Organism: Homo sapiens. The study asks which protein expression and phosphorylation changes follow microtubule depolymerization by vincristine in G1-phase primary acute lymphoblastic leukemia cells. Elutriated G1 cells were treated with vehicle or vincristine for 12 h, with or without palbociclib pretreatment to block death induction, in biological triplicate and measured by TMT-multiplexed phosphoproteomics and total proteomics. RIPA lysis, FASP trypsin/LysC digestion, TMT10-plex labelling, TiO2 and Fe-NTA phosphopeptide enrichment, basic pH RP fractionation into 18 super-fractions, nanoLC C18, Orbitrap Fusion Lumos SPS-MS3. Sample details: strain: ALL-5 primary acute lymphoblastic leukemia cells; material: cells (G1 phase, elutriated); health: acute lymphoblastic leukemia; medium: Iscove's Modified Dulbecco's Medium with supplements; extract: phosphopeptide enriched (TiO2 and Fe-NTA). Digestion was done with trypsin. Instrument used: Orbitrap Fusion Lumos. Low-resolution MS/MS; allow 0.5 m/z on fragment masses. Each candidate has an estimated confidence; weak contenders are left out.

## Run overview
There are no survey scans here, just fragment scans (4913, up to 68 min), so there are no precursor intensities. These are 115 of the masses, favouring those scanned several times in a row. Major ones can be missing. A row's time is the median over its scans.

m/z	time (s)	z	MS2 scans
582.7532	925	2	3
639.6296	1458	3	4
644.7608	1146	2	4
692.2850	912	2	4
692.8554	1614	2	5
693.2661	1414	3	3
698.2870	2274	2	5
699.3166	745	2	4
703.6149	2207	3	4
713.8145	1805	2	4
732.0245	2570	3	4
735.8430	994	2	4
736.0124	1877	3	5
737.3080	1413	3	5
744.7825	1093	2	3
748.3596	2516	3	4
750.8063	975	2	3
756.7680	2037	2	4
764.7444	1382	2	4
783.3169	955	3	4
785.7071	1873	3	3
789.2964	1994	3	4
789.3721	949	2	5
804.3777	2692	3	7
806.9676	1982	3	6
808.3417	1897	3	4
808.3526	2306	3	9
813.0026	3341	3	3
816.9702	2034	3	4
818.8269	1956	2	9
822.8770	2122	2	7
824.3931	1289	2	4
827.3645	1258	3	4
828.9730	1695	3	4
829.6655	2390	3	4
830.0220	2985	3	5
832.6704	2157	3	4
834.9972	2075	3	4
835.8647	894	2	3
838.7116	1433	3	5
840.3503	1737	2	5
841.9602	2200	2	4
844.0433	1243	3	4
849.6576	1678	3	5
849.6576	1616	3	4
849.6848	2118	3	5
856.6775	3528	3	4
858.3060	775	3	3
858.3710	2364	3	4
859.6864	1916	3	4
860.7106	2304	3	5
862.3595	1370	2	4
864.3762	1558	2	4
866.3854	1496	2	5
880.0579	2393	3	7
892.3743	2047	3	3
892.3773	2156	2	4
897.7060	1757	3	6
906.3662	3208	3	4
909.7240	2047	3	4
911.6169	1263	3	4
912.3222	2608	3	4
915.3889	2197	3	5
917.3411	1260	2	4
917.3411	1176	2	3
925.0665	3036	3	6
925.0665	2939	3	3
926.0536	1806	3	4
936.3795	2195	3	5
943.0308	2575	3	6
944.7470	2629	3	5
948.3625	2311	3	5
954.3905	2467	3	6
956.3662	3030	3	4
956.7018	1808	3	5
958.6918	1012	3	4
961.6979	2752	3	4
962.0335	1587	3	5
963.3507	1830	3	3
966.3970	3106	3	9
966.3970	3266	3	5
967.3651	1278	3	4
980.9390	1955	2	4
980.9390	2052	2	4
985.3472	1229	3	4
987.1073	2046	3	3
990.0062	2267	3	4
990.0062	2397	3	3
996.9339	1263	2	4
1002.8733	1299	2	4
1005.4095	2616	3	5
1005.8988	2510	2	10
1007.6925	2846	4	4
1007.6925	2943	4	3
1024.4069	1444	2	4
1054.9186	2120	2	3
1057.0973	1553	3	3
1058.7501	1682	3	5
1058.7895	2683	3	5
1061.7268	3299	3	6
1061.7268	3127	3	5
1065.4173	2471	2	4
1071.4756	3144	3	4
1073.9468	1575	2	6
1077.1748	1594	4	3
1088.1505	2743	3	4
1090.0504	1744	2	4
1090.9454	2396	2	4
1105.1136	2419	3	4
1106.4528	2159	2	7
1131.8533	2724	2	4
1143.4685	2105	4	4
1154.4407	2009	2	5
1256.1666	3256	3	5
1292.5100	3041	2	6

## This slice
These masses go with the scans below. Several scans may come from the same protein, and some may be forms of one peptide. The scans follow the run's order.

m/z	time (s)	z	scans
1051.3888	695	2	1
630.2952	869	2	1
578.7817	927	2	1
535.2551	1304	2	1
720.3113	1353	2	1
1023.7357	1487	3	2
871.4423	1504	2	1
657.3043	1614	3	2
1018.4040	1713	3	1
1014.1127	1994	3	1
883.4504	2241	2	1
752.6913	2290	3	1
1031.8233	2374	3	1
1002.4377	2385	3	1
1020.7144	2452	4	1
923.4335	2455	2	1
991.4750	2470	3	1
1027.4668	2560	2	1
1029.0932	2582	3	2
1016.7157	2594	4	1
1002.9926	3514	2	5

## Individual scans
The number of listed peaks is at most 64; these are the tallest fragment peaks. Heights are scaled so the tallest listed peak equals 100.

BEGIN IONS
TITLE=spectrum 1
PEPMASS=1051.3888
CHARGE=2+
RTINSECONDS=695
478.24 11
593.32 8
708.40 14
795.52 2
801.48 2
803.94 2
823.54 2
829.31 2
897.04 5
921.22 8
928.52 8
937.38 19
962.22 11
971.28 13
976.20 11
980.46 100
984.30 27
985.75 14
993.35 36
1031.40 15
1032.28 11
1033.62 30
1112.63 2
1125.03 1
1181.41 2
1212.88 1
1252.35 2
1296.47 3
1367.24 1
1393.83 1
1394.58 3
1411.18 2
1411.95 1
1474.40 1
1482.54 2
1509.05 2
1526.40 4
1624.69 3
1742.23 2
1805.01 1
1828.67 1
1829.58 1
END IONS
Best candidate: [TMT6plex]-GSSC[Carbamidomethyl]SSSETS[Phospho]DDDSESR (confidence 0.30); alternatively [TMT6plex]-GSSC[Carbamidomethyl]SSS[Phospho]ETSDDDSESR (confidence 0.30); alternatively [TMT6plex]-GSSC[Carbamidomethyl]S[Phospho]SSETSDDDSESR (confidence 0.15); alternatively [TMT6plex]-GSS[Phospho]C[Carbamidomethyl]SSSETSDDDSESR (confidence 0.10)
The doubt is over which residue is modified.
Protein: SNF-related serine/threonine-protein kinase (SNRK, Q9NRH2)
Annotated peaks, taking the likeliest candidate: 993.35 is y9-98 | 708.40 is y6 or b5 | 478.24 is y4 | 593.32 is y5 | 1624.69 is b13 | 795.52 is b6 | 1181.41 is b10-98 | 823.54 is y7 | 1112.63 is b9

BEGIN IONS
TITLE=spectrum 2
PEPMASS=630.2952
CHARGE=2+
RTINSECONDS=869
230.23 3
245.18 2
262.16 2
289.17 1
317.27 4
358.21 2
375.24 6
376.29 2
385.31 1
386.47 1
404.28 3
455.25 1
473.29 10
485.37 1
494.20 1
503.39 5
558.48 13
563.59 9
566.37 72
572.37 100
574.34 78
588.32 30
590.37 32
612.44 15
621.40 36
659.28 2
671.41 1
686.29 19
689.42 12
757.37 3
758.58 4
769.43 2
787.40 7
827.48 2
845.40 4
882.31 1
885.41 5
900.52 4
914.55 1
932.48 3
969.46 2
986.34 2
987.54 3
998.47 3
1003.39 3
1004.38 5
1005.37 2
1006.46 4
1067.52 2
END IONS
Best candidate: [TMT6plex]-SSS[Phospho]DAQLSR (confidence 0.95)
Protein: TBC1 domain family member 22B (TBC1D22B, Q9NU19)
Annotated peaks: 574.34 is y5 | 621.40 is parent-18^2+ | 588.32 is b4-98 | 686.29 is b4 | 689.42 is y6 | 473.29 is b3-98 | 787.40 is b6-98 | 375.24 is y3 | 503.39 is y4 | 885.41 is b6 | 900.52 is b7-98 | 845.40 is y8-98 | 317.27 is b1 | 757.37 is b5 | 987.54 is b8-98 | 404.28 is b2 | 998.47 is b7 | 358.21 is y3-17 | 262.16 is y2 | 245.18 is y2-17 | 659.28 is b5-98 | 1067.52 is b8-18 | 485.37 is y4-18 | 671.41 is y6-18

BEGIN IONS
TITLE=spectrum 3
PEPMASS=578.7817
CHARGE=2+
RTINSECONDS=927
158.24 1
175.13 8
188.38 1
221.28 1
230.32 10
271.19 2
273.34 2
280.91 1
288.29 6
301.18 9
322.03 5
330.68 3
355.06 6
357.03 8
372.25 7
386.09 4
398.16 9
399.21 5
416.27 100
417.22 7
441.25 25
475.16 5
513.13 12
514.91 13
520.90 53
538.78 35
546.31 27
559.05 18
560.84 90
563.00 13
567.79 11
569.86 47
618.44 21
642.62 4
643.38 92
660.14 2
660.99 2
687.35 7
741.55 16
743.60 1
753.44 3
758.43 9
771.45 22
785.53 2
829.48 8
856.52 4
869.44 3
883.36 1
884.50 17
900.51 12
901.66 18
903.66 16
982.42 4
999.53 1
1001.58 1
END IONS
Best candidate: [TMT6plex]-AAS[Phospho]SDQLR (confidence 0.95)
Protein: Tight junction protein 2 (TJP2, Q9UDY2)
Annotated peaks: 416.27 is y3 | 643.38 is b5-98 | 569.86 is parent-18^2+ | 441.25 is b3-98 | 771.45 is b6-98 | 618.44 is y5 | 884.50 is b7-98 | 741.55 is b5 | 301.18 is b1 | 758.43 is y7-98 | 398.16 is y3-18 | 175.13 is y1 | 372.25 is b2 | 417.22 is y3 M+1 | 687.35 is y6-98 | 288.29 is y2 | 856.52 is y7 | 982.42 is b7 | 869.44 is b6 | 271.19 is y2-17 | 273.34 is a1

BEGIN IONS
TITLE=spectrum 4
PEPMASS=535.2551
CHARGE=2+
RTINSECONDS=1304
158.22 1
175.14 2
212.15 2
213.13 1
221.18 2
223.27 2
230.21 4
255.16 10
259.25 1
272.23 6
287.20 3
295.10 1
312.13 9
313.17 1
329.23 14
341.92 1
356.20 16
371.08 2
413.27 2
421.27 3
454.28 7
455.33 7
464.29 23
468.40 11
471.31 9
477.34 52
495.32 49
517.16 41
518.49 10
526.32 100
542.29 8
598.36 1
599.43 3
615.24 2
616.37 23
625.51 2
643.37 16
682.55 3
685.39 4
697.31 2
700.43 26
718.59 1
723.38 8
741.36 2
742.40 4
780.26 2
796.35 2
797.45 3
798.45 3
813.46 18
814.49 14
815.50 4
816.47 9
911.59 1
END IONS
Best candidate: [TMT6plex]-GS[Phospho]WTGPR (confidence 0.99)
Protein: Immunoglobulin lambda-like polypeptide 1 (IGLL1, P15814)
Annotated peaks: 526.32 is parent-18^2+ | 700.43 is b5-98 | 616.37 is y5 | 643.37 is b4-98 | 356.20 is b2-98 | 329.23 is y3 | 255.16 is y2-17 | 312.13 is y3-17 | 542.29 is b3-98 | 723.38 is b4-18 | 454.28 is b2 | 272.23 is y2 | 685.39 is y6-98 | 798.45 is b5 | 599.43 is y5-17 | 797.45 is b6-98 | 287.20 is b1 | 175.14 is y1 | 780.26 is b5-18

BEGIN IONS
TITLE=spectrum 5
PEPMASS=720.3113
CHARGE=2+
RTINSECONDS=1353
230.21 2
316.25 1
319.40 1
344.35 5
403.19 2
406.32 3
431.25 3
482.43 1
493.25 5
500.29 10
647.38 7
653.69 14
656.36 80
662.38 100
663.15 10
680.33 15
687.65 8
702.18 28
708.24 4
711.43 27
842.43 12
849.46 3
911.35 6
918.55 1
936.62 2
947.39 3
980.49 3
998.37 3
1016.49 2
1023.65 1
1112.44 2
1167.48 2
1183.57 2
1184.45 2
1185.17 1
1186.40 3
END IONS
Best candidate: [TMT6plex]-NSS[Phospho]WYSSGSR (confidence 0.95)
Protein: Spermatogenesis-associated serine-rich protein 2 (SPATS2, Q86XZ4)
Annotated peaks: 656.36 is y6 | 711.43 is parent-18^2+ | 842.43 is y7 | 500.29 is b3-98 | 911.35 is y8-98 | 493.25 is y5 | 344.35 is b1 | 998.37 is y9-98 | 431.25 is b2 | 947.39 is b5 | 406.32 is y4 | 849.46 is b5-98 | 1167.48 is b9-98 | 1016.49 is b6-18 | 936.62 is b6-98 | 1023.65 is b7-98 | 316.25 is a1

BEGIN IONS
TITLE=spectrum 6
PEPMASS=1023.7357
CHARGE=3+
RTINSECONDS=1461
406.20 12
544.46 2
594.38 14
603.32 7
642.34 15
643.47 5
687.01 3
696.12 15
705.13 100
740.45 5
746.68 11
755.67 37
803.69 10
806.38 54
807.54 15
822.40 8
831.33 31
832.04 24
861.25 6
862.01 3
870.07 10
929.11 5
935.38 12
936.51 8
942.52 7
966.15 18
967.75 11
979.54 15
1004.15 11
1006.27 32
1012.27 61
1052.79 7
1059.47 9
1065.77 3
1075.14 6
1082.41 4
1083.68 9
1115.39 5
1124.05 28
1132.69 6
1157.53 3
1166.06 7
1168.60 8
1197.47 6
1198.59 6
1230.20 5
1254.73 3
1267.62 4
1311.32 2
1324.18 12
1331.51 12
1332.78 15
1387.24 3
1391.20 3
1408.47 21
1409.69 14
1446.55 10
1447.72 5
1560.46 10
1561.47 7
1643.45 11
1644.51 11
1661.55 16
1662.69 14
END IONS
Best candidate: [TMT6plex]-QNS[Phospho]TPESDYDNTPNDM[Oxidation]EPDGMGSSR (confidence 0.98)
Protein: ARF GTPase-activating protein GIT2 (GIT2, Q14161)
Annotated peaks: 705.13 is y13^2+ | 806.38 is y8 | 755.67 is y14^2+ | 831.33 is b12^2+ | 1408.47 is y13 | 966.15 is b6 | 1661.55 is b12 | 807.54 is y8 M+1 | 1332.78 is b21^2+ | 642.34 is b4-98 | 1662.69 is b12 M+1 | 594.38 is y6 | 935.38 is y9 | 1331.51 is b9 | 406.20 is y4 | 1446.55 is b10 | 870.07 is y16^2+ | 1560.46 is b11 | 1083.68 is b17-98^2+ | 1168.60 is b8 | 936.51 is y9 M+1 | 822.40 is b12-18^2+ | 1561.47 is b11 M+1 | 942.52 is y17-18^2+ | 1197.47 is y11 | 1447.72 is b10 M+1 | 740.45 is b4 | 643.47 is b4-98 M+1 | 1082.41 is y10 | 1311.32 is y12

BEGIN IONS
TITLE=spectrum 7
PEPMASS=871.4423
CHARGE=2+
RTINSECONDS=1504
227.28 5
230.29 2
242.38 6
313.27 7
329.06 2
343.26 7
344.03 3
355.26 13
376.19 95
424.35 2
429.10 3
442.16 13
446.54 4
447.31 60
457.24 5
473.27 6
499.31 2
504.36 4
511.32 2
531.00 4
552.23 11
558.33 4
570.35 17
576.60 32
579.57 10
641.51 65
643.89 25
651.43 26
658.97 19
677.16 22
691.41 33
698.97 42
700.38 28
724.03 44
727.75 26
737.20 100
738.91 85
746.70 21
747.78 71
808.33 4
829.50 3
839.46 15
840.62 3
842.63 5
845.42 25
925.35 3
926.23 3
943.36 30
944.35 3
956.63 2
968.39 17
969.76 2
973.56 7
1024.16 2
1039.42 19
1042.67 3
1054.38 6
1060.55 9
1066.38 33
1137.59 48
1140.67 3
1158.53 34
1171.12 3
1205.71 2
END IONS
Best candidate: no confident match

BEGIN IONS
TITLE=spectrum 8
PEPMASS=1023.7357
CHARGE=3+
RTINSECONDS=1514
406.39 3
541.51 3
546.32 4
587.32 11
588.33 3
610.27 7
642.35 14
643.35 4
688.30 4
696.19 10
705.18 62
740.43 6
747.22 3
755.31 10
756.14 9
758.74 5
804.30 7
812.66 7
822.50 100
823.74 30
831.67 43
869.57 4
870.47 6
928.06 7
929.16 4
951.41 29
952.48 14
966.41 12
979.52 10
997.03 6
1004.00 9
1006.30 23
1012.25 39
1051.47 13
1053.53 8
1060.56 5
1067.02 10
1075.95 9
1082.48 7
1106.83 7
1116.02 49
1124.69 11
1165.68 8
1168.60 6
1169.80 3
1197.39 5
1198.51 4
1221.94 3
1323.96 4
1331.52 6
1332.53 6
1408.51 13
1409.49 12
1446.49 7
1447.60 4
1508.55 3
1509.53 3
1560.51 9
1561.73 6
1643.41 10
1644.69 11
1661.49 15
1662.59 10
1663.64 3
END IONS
Best candidate: [TMT6plex]-QNS[Phospho]TPESDYDNTPNDMEPDGM[Oxidation]GSSR (confidence 0.45); alternatively [TMT6plex]-QNST[Phospho]PESDYDNTPNDMEPDGM[Oxidation]GSSR (confidence 0.35); alternatively [TMT6plex]-QNSTPES[Phospho]DYDNTPNDMEPDGM[Oxidation]GSSR (confidence 0.10); alternatively [TMT6plex]-QNSTPESDY[Phospho]DNTPNDMEPDGM[Oxidation]GSSR (confidence 0.10)
The doubt is over which residue is modified.
Protein: ARF GTPase-activating protein GIT2 (GIT2, Q14161)
Annotated peaks, taking the likeliest candidate: 822.50 is b12-18^2+ or y8 | 705.18 is y13^2+ | 831.67 is b12^2+ | 951.41 is y9 | 952.48 is y9 M+1 | 642.35 is b4-98 | 1408.51 is y13 | 1409.49 is y13 M+1 | 966.41 is b6 | 1124.69 is b17^2+ | 755.31 is y14^2+ | 1560.51 is b11 | 1165.68 is y21^2+ | 1053.53 is b7 | 928.06 is b14-18^2+ | 1082.48 is y10 | 610.27 is y6 | 1446.49 is b10 | 804.30 is y8-18 | 1168.60 is b8 | 1331.52 is b9 | 740.43 is b4 | 1197.39 is y11 | 1198.51 is y11 M+1 | 643.35 is b4-98 M+1 | 1447.60 is b10 M+1 | 1169.80 is b8 M+1

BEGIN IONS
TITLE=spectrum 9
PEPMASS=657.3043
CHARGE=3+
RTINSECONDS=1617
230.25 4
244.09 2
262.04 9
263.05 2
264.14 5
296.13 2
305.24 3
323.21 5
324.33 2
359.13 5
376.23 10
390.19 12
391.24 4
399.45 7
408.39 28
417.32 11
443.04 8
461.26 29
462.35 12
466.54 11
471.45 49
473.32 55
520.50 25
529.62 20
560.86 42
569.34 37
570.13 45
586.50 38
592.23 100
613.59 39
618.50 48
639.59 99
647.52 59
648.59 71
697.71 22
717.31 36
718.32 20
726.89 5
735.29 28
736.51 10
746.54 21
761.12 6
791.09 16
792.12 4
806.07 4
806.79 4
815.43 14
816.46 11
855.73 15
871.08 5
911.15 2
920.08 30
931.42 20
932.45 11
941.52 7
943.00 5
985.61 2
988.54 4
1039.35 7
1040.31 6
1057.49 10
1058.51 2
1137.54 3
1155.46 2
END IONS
Best candidate: [TMT6plex]-GPS[Phospho]PSPVGS[Phospho]PASVAQSR (confidence 0.85); alternatively [TMT6plex]-GPSPS[Phospho]PVGS[Phospho]PASVAQSR (confidence 0.15)
The doubt is over which residue is modified.
Protein: AT-rich interactive domain-containing protein 1A (ARID1A, O14497)
Annotated peaks, taking the likeliest candidate: 647.52 is y6 | 471.45 is y10-98^2+ | 618.50 is y12^2+ | 570.13 is y11^2+ | 560.86 is y11-18^2+ | 613.59 is b11-98^2+ | 569.34 is b9-18^2+ or y12-98^2+ | 717.31 is b5-18 | 461.26 is y4 | 735.29 is b5 | 408.39 is y8^2+ | 520.50 is y10^2+ | 746.54 is b13-18^2+ | 931.42 is b7 | 791.09 is b14^2+ | 815.43 is y8 | 390.19 is y3 | 462.35 is y4 M+1 | 932.45 is b7 M+1 | 1057.49 is b9-98 | 262.04 is y2 | 1039.35 is y10 | 941.52 is y10-98 | 988.54 is b8 | 806.07 is b15-98^2+ | 391.24 is y3 M+1 | 1058.51 is b9-98 M+1 | 1155.46 is b9

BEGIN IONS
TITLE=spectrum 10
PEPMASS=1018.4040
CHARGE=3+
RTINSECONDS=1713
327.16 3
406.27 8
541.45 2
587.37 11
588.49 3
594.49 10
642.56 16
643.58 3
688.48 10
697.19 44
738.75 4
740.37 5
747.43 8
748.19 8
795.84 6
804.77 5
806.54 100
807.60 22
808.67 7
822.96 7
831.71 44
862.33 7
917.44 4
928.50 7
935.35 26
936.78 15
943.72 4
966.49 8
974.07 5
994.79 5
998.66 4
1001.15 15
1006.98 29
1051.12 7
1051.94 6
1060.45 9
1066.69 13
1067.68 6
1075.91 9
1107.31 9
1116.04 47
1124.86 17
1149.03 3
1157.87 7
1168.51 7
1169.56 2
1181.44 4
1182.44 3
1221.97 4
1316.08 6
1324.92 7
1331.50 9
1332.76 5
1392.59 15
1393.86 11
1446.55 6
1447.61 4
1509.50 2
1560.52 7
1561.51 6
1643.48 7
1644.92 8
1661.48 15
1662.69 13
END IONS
Against scan 6, the neutral mass is about 16.00 Da lighter. The peaks in common include scan 6's b10, b11, b12, b12^2+, y4, y6, y8 and y9. Shifted by that mass, divided by the ion's charge: scan 6's y10 to 1066.69, y13 to 1392.59, y13^2+ to 697.19, y14^2+ to 747.43.
Best candidate: [TMT6plex]-QNS[Phospho]TPESDYDNTPNDMEPDGMGSSR (confidence 0.55); alternatively [TMT6plex]-QNST[Phospho]PESDYDNTPNDMEPDGMGSSR (confidence 0.35); alternatively [TMT6plex]-QNSTPES[Phospho]DYDNTPNDMEPDGMGSSR (confidence 0.05)
The doubt is over which residue is modified.
Protein: ARF GTPase-activating protein GIT2 (GIT2, Q14161)
Annotated peaks, taking the likeliest candidate: 806.54 is y8 | 697.19 is y13^2+ | 831.71 is b12^2+ | 935.35 is y9 | 807.60 is y8 M+1 | 1124.86 is b17^2+ | 642.56 is b4-98 | 936.78 is b14^2+ | 1392.59 is y13 | 1001.15 is y18^2+ | 1661.48 is b12 | 1066.69 is y10 | 594.49 is y6 | 1075.91 is b17-98^2+ | 1331.50 is b9 | 747.43 is y14^2+ | 966.49 is b6 | 406.27 is y4 | 1560.52 is b11 | 1051.12 is b16-18^2+ | 1168.51 is b8 | 1067.68 is y10 M+1 | 1446.55 is b10 | 1561.51 is b11 M+1 | 740.37 is b4 | 943.72 is y17^2+ | 917.44 is y9-18 | 1447.61 is b10 M+1 | 643.58 is b4-98 M+1 | 1169.56 is b8 M+1 | 541.45 is b3-98

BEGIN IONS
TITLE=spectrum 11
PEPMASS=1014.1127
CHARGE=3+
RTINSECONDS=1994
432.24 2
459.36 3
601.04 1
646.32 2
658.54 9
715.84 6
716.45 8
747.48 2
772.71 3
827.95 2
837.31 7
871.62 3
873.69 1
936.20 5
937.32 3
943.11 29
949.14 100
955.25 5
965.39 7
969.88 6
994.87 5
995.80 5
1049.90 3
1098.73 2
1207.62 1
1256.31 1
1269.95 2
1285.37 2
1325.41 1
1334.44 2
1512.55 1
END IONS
Best candidate: [TMT6plex]-SDISERPSVDDIES[Phospho]ETGS[Phospho]TGALETR (confidence 0.50); alternatively [TMT6plex]-SDISERPSVDDIESET[Phospho]GS[Phospho]TGALETR (confidence 0.20); alternatively [TMT6plex]-SDISERPSVDDIES[Phospho]ET[Phospho]GSTGALETR (confidence 0.10); alternatively [TMT6plex]-SDISERPS[Phospho]VDDIESETGS[Phospho]TGALETR (confidence 0.05)
The doubt is over which residue is modified.
Protein: Phospholipid transfer protein C2CD2L (C2CD2L, O14523)
Annotated peaks, taking the likeliest candidate: 658.54 is b10^2+ | 837.31 is b13^2+ | 965.39 is y18-98^2+ | 715.84 is b11^2+ | 936.20 is b15-98^2+ | 871.62 is b14-98^2+ | 772.71 is b12^2+ | 459.36 is b6^2+ | 432.24 is b2 | 747.48 is y7 | 646.32 is y6 | 1512.55 is y14-98

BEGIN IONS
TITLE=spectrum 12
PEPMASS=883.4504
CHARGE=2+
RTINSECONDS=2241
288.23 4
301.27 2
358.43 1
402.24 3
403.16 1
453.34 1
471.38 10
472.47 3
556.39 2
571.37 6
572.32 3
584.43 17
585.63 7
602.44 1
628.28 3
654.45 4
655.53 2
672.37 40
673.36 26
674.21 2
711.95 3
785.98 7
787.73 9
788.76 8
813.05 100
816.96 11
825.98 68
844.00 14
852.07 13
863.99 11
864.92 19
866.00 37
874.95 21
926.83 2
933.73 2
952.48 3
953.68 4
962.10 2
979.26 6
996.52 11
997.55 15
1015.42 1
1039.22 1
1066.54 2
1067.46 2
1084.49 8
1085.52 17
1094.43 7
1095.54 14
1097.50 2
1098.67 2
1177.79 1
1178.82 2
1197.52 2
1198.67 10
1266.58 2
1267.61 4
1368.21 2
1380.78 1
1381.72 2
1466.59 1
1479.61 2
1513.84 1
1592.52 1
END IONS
Best candidate: [TMT6plex]-ATS[Phospho]LPSLDTPGELR (confidence 0.90); alternatively [TMT6plex]-ATSLPS[Phospho]LDTPGELR (confidence 0.10)
The doubt is over which residue is modified.
Protein: Docking protein 3 (DOK3, Q7L591)
Annotated peaks, taking the likeliest candidate: 672.37 is y6 | 866.00 is b6 | 584.43 is b4-98 | 996.52 is b8-98 | 471.38 is b3-98 | 1084.49 is y10 | 1094.43 is b8 | 979.26 is b7 | 571.37 is y5 | 288.23 is y2 | 472.47 is b3-98 M+1 | 402.24 is b2 | 1197.52 is y11 | 301.27 is b1 | 1097.50 is b9-98 | 1266.58 is y12-98 | 1098.67 is b9-98 M+1 | 1380.78 is b12-98

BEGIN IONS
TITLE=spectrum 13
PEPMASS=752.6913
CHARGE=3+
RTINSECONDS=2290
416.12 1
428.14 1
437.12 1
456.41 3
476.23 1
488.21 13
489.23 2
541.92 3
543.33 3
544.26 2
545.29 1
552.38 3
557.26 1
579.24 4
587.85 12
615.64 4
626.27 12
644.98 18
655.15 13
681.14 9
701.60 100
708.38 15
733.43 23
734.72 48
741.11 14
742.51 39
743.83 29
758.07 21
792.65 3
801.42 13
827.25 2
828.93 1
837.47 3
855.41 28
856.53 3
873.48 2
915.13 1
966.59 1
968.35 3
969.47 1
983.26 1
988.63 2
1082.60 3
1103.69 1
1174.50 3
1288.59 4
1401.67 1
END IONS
Best candidate: [TMT6plex]-LLSSNEDDANILSS[Phospho]PTDR (confidence 0.95)
Protein: Mediator of RNA polymerase II transcription subunit 24 (MED24, O75448)
Annotated peaks: 701.60 is b11^2+ | 742.51 is y6 | 855.41 is y7 | 758.07 is b12^2+ | 644.98 is b10^2+ | 655.15 is y5 | 488.21 is y4 | 801.42 is b13^2+ | 587.85 is b9^2+ | 626.27 is y11-17^2+ or y11-18^2+ | 1288.59 is b10 | 456.41 is b2 | 543.33 is b3 | 837.47 is y7-18 | 1082.60 is y9 | 552.38 is b8^2+ | 792.65 is b13-18^2+ | 968.35 is y8 | 1174.50 is b9 | 541.92 is y9^2+ | 489.23 is y4 M+1 | 557.26 is y5-98 | 969.47 is y8 M+1 | 1401.67 is b11

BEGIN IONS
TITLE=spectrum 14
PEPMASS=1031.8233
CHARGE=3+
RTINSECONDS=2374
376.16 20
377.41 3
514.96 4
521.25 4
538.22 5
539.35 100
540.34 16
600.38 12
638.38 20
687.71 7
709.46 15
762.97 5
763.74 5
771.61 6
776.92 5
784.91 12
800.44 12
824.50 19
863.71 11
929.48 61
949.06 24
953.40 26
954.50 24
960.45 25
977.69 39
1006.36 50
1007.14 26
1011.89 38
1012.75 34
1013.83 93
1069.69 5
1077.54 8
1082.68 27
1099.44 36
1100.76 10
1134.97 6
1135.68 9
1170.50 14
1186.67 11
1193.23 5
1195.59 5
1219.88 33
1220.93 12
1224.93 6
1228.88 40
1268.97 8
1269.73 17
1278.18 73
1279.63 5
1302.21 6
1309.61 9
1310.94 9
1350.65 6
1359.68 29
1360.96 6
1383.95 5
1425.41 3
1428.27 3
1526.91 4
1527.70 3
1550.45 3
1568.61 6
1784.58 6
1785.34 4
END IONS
Best candidate: [TMT6plex]-DSPASLEVASS[Phospho]QSSENLEEDAVYK[TMT6plex] (confidence 0.60); alternatively [TMT6plex]-DSPASLEVASSQS[Phospho]SENLEEDAVYK[TMT6plex] (confidence 0.30)
The doubt is over which residue is modified.
Protein: Caspase-4 (CASP4, P49662)
Annotated peaks, taking the likeliest candidate: 539.35 is y2 | 1278.18 is b22^2+ | 929.48 is b7 | 1006.36 is b17^2+ | 1228.88 is b21^2+ | 1099.44 is b9 | 1219.88 is b21-18^2+ | 1359.68 is b23^2+ | 1082.68 is y7 | 953.40 is y6 | 949.06 is y15-98^2+ | 638.38 is y3 | 376.16 is y1 | 824.50 is y5 | 540.34 is y2 M+1 | 709.46 is y4 | 800.44 is b6 | 600.38 is b4 | 784.91 is b13^2+ | 1186.67 is b10 | 1310.94 is b23-98^2+ | 1135.68 is b19^2+ | 1309.61 is y9 | 1268.97 is b22-18^2+ | 1350.65 is b23-18^2+ | 1568.61 is b13 | 1193.23 is b20^2+ | 521.25 is y2-18

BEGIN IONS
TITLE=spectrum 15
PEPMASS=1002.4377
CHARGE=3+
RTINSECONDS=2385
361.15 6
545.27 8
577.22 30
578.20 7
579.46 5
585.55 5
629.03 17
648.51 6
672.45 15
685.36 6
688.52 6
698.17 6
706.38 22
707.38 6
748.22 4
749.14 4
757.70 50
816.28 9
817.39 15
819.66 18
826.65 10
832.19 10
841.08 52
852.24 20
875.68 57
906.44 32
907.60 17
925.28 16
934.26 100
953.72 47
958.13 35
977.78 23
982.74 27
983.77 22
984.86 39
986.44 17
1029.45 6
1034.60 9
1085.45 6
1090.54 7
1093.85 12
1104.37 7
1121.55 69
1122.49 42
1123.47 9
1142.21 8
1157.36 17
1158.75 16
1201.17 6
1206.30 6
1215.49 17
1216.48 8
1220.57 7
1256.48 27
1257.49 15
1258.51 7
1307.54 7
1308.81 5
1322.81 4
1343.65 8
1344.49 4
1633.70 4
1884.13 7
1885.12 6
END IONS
Best candidate: [TMT6plex]-YYEDLDEVSS[Phospho]TSSVSQSLESEDAR (confidence 0.65); alternatively [TMT6plex]-YYEDLDEVSSTS[Phospho]SVSQSLESEDAR (confidence 0.15); alternatively [TMT6plex]-YYEDLDEVSST[Phospho]SSVSQSLESEDAR (confidence 0.10); alternatively [TMT6plex]-YYEDLDEVSSTSS[Phospho]VSQSLESEDAR (confidence 0.05)
The doubt is over which residue is modified.
Protein: Nuclear pore complex protein Nup214 (NUP214, P35658)
Annotated peaks, taking the likeliest candidate: 934.26 is b14-18^2+ | 1121.55 is y10 | 875.68 is y16^2+ | 841.08 is b12-18^2+ | 1122.49 is y10 M+1 | 906.44 is y8 | 577.22 is y5 | 1256.48 is b8 | 977.78 is b15-18^2+ | 706.38 is y6 | 819.66 is y7 | 1215.49 is b19^2+ | 629.03 is b8^2+ | 1157.36 is b7 | 986.44 is b15^2+ | 907.60 is y8 M+1 | 925.28 is y17^2+ | 1257.49 is b8 M+1 | 672.45 is b9^2+ | 1093.85 is b17^2+ | 826.65 is y16-98^2+ | 832.19 is y15^2+ | 1034.60 is y9 | 1343.65 is b9 | 1220.57 is y11 | 1104.37 is y10-17 | 578.20 is y5 M+1 | 1307.54 is y12 | 698.17 is y13^2+ | 685.36 is b3 | 707.38 is y6 M+1 | 361.15 is y3 | 1206.30 is b19-18^2+ | 748.22 is y14^2+ | 1344.49 is b9 M+1

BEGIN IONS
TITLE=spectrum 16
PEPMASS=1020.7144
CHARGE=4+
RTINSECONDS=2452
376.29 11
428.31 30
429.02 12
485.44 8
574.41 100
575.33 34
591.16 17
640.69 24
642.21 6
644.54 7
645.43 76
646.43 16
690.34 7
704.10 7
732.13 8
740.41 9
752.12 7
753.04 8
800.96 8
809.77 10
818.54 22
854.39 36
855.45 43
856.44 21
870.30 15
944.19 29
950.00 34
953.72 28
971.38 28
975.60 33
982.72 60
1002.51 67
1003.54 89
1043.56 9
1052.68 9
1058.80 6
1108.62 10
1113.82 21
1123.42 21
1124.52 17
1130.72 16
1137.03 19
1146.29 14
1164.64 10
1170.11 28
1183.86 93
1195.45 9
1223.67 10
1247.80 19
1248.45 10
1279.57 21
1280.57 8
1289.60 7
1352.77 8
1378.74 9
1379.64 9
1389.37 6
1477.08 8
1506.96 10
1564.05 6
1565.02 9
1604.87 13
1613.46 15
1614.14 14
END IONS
Best candidate: [TMT6plex]-YM[Oxidation]AENPTAGVVQEEEEDNLEYDS[Phospho]DGNPIAPTK[TMT6plex] (confidence 0.80); alternatively [TMT6plex]-YM[Oxidation]AENPTAGVVQEEEEDNLEY[Phospho]DSDGNPIAPTK[TMT6plex] (confidence 0.10)
The doubt is over which residue is modified.
Protein: ATP-dependent RNA helicase DDX42 (DDX42, Q86XP3)
Annotated peaks, taking the likeliest candidate: 574.41 is y3 | 645.43 is y4 | 855.45 is y6 | 854.39 is b5 | 575.33 is y3 M+1 | 428.31 is y6^2+ | 818.54 is b13^2+ | 1279.57 is b10 | 1123.42 is b8 | 856.44 is y6 M+1 | 1247.80 is b20^2+ | 1124.52 is b8 M+1 | 646.43 is y4 M+1 | 1614.14 is y27^2+ | 376.29 is y1 | 1378.74 is b11 | 1379.64 is b11 M+1 | 1565.02 is y26^2+ or y27-98^2+ | 740.41 is b4 or y5-18 | 1280.57 is b10 M+1 | 485.44 is y7^2+ | 1564.05 is b26-98^2+

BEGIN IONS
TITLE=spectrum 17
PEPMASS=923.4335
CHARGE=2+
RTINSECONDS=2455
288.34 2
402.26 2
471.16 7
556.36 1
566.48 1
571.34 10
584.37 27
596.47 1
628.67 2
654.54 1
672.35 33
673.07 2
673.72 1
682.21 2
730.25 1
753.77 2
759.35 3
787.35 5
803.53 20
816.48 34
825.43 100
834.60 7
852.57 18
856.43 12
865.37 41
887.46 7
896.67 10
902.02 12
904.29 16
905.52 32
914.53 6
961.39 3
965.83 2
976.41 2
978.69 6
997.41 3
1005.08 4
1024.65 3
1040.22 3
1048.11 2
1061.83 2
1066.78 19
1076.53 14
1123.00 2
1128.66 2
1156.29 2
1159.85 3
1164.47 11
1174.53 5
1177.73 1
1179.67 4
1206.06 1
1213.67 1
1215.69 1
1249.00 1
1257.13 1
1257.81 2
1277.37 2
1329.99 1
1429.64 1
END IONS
Against scan 12, the neutral mass is about 79.97 Da heavier. The peaks in common include scan 12's b2, y2, y5 and y6. Moved by the same mass: scan 12's b8 to 1174.53, y10 to 1164.47.
Best candidate: [TMT6plex]-ATS[Phospho]LPS[Phospho]LDTPGELR (confidence 0.98)
Protein: Docking protein 3 (DOK3, Q7L591)
Annotated peaks: 672.35 is y6 | 584.37 is b4-98 | 1076.53 is b8-98 | 1164.47 is y10 | 571.34 is y5 | 471.16 is b3-98 | 914.53 is parent-18^2+ | 787.35 is y7 | 1174.53 is b8 | 1179.67 is y11-98 | 961.39 is b7-98 | 682.21 is b4 | 288.34 is y2 | 402.26 is b2 | 1429.64 is b11

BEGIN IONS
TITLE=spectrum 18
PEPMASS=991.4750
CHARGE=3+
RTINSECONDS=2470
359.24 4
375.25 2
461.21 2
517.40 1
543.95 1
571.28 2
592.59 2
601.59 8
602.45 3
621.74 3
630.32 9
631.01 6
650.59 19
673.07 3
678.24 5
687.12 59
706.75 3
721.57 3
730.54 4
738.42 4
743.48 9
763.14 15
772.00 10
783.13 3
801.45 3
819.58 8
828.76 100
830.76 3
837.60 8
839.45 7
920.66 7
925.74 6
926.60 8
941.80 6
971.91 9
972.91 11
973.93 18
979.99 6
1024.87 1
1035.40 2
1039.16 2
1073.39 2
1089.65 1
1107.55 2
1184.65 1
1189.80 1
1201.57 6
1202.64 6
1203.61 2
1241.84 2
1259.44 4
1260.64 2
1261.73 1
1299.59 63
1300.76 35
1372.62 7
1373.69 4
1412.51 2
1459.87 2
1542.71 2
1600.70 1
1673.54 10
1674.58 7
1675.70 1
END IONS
Best candidate: [TMT6plex]-EPTSVSENEGISTIPS[Phospho]PVTS[Phospho]PVLSR (confidence 0.95)
Protein: Phospholipase DDHD1 (DDHD1, Q8NEL9)
Annotated peaks: 828.76 is b14-18^2+ | 1299.59 is y11 | 687.12 is b11^2+ | 1300.76 is y11 M+1 | 650.59 is y11^2+ | 772.00 is b13-18^2+ | 743.48 is b5 | 630.32 is b10^2+ | 837.60 is b14^2+ | 920.66 is b16-98^2+ | 1372.62 is b11 | 839.45 is y7 | 738.42 is y6 | 1373.69 is b11 M+1 | 359.24 is b1 | 730.54 is b12^2+ | 706.75 is y12^2+ | 571.28 is y5 | 375.25 is y3 | 1600.70 is y14

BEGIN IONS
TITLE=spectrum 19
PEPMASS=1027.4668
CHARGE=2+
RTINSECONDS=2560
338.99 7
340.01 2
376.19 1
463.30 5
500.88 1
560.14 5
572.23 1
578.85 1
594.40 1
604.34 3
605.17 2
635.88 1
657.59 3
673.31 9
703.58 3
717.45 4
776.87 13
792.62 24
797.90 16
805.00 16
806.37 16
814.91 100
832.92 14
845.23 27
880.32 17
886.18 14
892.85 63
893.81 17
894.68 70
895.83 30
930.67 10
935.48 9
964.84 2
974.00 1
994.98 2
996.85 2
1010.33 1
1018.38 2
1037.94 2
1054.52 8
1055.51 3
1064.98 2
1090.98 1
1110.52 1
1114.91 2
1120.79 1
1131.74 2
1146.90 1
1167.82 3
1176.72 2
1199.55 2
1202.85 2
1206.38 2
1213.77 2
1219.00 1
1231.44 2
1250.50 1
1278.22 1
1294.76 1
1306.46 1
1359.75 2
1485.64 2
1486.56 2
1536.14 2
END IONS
Best candidate: [Acetyl]-MGDEMDAMIPEREMK[TMT6plex] (confidence 0.90)
Protein: Nuclear pore complex protein Nup214 (NUP214, P35658)
Annotated peaks: 792.62 is y4 | 1131.74 is y7

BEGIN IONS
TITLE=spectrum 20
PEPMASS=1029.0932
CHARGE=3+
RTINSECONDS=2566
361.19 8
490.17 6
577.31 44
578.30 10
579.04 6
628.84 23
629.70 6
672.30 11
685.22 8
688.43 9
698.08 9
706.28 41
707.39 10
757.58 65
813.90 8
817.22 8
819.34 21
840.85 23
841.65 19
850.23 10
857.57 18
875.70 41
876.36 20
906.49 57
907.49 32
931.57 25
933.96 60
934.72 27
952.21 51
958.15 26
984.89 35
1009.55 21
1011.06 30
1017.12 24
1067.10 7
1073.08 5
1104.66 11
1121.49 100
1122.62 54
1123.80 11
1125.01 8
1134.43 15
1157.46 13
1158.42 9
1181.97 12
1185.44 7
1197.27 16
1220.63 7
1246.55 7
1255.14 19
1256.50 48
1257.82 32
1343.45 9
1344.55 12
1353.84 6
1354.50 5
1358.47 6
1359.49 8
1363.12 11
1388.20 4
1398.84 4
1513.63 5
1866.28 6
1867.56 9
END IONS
Best candidate: [TMT6plex]-YYEDLDEVSS[Phospho]TS[Phospho]SVSQSLESEDAR (confidence 0.30); alternatively [TMT6plex]-YYEDLDEVSS[Phospho]TSS[Phospho]VSQSLESEDAR (confidence 0.15); alternatively [TMT6plex]-YYEDLDEVSS[Phospho]T[Phospho]SSVSQSLESEDAR (confidence 0.15); alternatively [TMT6plex]-YYEDLDEVSSTS[Phospho]S[Phospho]VSQSLESEDAR (confidence 0.15)
The doubt is over which residue is modified.
Protein: Nuclear pore complex protein Nup214 (NUP214, P35658), if the peptide is right
Annotated peaks, taking the likeliest candidate: 1121.49 is y10 | 906.49 is y8 | 1122.62 is y10 M+1 | 1256.50 is b8 | 577.31 is y5 | 706.28 is y6 | 907.49 is y8 M+1 | 628.84 is b8^2+ | 840.85 is b12-98^2+ | 819.34 is y7 | 1255.14 is b19^2+ | 1134.43 is b17^2+ or y20-18^2+ | 1157.46 is b7 | 1181.97 is b18-18^2+ or b18-17^2+ | 672.30 is b9^2+ | 1363.12 is b21^2+ | 707.39 is y6 M+1 | 578.30 is y5 M+1 | 1158.42 is b7 M+1 | 361.19 is y3 | 685.22 is b3 | 1220.63 is y11 | 490.17 is y4 | 1513.63 is b11-98

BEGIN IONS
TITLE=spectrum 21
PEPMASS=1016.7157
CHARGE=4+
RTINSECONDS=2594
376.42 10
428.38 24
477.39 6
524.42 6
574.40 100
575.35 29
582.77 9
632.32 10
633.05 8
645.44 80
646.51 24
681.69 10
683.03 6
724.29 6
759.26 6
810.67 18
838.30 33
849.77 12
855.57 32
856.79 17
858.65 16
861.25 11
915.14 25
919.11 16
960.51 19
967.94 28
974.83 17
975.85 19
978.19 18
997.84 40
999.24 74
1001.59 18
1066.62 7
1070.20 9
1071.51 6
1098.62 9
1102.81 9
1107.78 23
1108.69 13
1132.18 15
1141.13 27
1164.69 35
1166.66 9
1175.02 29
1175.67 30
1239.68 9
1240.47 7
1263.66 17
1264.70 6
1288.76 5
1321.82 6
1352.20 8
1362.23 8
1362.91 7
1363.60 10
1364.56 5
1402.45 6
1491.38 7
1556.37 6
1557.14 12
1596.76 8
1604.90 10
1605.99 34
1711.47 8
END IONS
Best candidate: [TMT6plex]-YMAENPTAGVVQEEEEDNLEYDS[Phospho]DGNPIAPTK[TMT6plex] (confidence 0.75); alternatively [TMT6plex]-YMAENPTAGVVQEEEEDNLEY[Phospho]DSDGNPIAPTK[TMT6plex] (confidence 0.15)
The doubt is over which residue is modified.
Protein: ATP-dependent RNA helicase DDX42 (DDX42, Q86XP3)
Annotated peaks, taking the likeliest candidate: 574.40 is y3 | 645.44 is y4 | 1164.69 is b9 | 838.30 is b5 | 855.57 is y6 | 1175.02 is b19^2+ | 575.35 is y3 M+1 | 915.14 is y14^2+ | 428.38 is y6^2+ | 646.51 is y4 M+1 | 810.67 is b13^2+ | 1263.66 is b10 | 858.65 is y13^2+ | 632.32 is b10^2+ | 376.42 is y1 | 1604.90 is b27-98^2+ or y27-18^2+ | 1239.68 is b20^2+ | 582.77 is b9^2+ | 1362.91 is b11 | 1264.70 is b10 M+1 | 477.39 is y2 | 724.29 is b4 | 524.42 is b2

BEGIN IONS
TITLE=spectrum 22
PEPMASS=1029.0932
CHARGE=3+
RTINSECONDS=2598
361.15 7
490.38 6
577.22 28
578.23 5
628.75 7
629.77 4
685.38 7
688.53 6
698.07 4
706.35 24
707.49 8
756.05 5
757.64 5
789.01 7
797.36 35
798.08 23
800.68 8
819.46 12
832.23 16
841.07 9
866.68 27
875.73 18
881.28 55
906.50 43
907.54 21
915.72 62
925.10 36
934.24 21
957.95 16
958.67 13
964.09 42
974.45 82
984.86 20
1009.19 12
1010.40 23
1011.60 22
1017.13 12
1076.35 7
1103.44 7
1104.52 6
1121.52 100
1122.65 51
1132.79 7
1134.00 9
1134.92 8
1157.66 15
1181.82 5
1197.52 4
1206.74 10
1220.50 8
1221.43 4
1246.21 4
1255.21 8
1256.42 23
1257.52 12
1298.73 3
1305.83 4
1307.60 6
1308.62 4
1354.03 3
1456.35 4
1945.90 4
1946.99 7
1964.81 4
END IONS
Best candidate: [TMT6plex]-YYEDLDEVS[Phospho]S[Phospho]TSSVSQSLESEDAR (confidence 0.45); alternatively [TMT6plex]-YYEDLDEVSS[Phospho]TS[Phospho]SVSQSLESEDAR (confidence 0.20); alternatively [TMT6plex]-YYEDLDEVSS[Phospho]T[Phospho]SSVSQSLESEDAR (confidence 0.15); alternatively [TMT6plex]-YYEDLDEVS[Phospho]STS[Phospho]SVSQSLESEDAR (confidence 0.10)
The doubt is over which residue is modified.
Protein: Nuclear pore complex protein Nup214 (NUP214, P35658)
Annotated peaks, taking the likeliest candidate: 1121.52 is y10 | 915.72 is y16^2+ | 1122.65 is y10 M+1 | 906.50 is y8 | 797.36 is b11-98^2+ | 577.22 is y5 | 866.68 is y16-98^2+ | 706.35 is y6 | 934.24 is b14-98^2+ | 907.54 is y8 M+1 | 832.23 is y15^2+ | 1157.66 is b7 | 819.46 is y7 | 841.07 is b12-98^2+ | 1134.00 is b17^2+ | 707.49 is y6 M+1 | 1255.21 is b19^2+ | 1220.50 is y11 | 685.38 is b3 | 361.15 is y3 | 1307.60 is y12 | 490.38 is y4 | 578.23 is y5 M+1 | 1456.35 is b23^2+ | 698.07 is y13^2+ | 1964.81 is b14 | 1246.21 is b19-18^2+ | 1308.62 is y12 M+1 | 1221.43 is y11 M+1 | 1298.73 is b20^2+ | 1354.03 is b21-18^2+

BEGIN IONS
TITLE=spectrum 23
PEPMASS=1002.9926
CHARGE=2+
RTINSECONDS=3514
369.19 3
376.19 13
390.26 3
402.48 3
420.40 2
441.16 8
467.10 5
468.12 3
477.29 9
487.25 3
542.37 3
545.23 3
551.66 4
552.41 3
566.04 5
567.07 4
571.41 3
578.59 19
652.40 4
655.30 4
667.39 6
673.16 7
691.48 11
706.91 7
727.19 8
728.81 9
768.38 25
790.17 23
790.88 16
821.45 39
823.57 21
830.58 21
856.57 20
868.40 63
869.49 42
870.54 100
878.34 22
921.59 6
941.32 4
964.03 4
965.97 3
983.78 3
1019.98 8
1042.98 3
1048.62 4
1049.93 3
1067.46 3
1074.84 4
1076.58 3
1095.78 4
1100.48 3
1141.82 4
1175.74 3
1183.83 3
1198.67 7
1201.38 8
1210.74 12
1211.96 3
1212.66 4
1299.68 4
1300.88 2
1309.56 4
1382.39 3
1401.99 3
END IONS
Best candidate: unknown

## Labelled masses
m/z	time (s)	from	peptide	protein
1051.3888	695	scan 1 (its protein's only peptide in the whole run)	[TMT6plex]-GSSC[Carbamidomethyl]SSSETS[Phospho]DDDSESR (site uncertain)	SNRK (rests on one peptide)
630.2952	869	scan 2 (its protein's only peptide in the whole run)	[TMT6plex]-SSS[Phospho]DAQLSR	TBC1D22B (rests on one peptide)
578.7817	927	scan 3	[TMT6plex]-AAS[Phospho]SDQLR	TJP2
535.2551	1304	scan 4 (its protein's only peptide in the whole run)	[TMT6plex]-GS[Phospho]WTGPR	IGLL1 (rests on one peptide)
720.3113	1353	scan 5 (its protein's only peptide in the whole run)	[TMT6plex]-NSS[Phospho]WYSSGSR	SPATS2 (rests on one peptide)
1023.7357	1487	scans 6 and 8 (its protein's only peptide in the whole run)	[TMT6plex]-QNS[Phospho]TPESDYDNTPNDM[Oxidation]EPDGMGSSR	GIT2 (rests on one peptide)
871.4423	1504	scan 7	unknown	-
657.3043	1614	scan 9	[TMT6plex]-GPS[Phospho]PSPVGS[Phospho]PASVAQSR (site uncertain)	ARID1A
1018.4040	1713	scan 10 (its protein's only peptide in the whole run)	[TMT6plex]-QNS[Phospho]TPESDYDNTPNDMEPDGMGSSR (site uncertain)	GIT2 (rests on one peptide)
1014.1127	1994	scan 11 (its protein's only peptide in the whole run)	[TMT6plex]-SDISERPSVDDIES[Phospho]ETGS[Phospho]TGALETR (site uncertain)	C2CD2L (rests on one peptide)
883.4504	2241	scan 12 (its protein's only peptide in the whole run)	[TMT6plex]-ATS[Phospho]LPSLDTPGELR (site uncertain)	DOK3 (rests on one peptide)
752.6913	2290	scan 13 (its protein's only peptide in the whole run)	[TMT6plex]-LLSSNEDDANILSS[Phospho]PTDR	MED24 (rests on one peptide)
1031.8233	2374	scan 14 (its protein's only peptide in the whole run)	[TMT6plex]-DSPASLEVASS[Phospho]QSSENLEEDAVYK[TMT6plex] (site uncertain)	CASP4 (rests on one peptide)
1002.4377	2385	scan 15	[TMT6plex]-YYEDLDEVSS[Phospho]TSSVSQSLESEDAR (site uncertain)	NUP214
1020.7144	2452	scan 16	[TMT6plex]-YM[Oxidation]AENPTAGVVQEEEEDNLEYDS[Phospho]DGNPIAPTK[TMT6plex] (site uncertain)	DDX42
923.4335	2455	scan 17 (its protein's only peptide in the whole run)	[TMT6plex]-ATS[Phospho]LPS[Phospho]LDTPGELR	DOK3 (rests on one peptide)
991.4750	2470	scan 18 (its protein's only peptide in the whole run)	[TMT6plex]-EPTSVSENEGISTIPS[Phospho]PVTS[Phospho]PVLSR	DDHD1 (rests on one peptide)
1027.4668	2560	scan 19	[Acetyl]-MGDEMDAMIPEREMK[TMT6plex]	NUP214
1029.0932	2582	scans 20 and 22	[TMT6plex]-YYEDLDEVS[Phospho]S[Phospho]TSSVSQSLESEDAR (site uncertain)	NUP214
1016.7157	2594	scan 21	[TMT6plex]-YMAENPTAGVVQEEEEDNLEYDS[Phospho]DGNPIAPTK[TMT6plex] (site uncertain)	DDX42
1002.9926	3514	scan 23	unknown	-

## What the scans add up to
- Scans 15, 19 and 22: 2 peptides of Nuclear pore complex protein Nup214 (NUP214, P35658). These scans cover residues 1-15 and 977-1000 of its 2090 residues. Scan 20 may belong here too.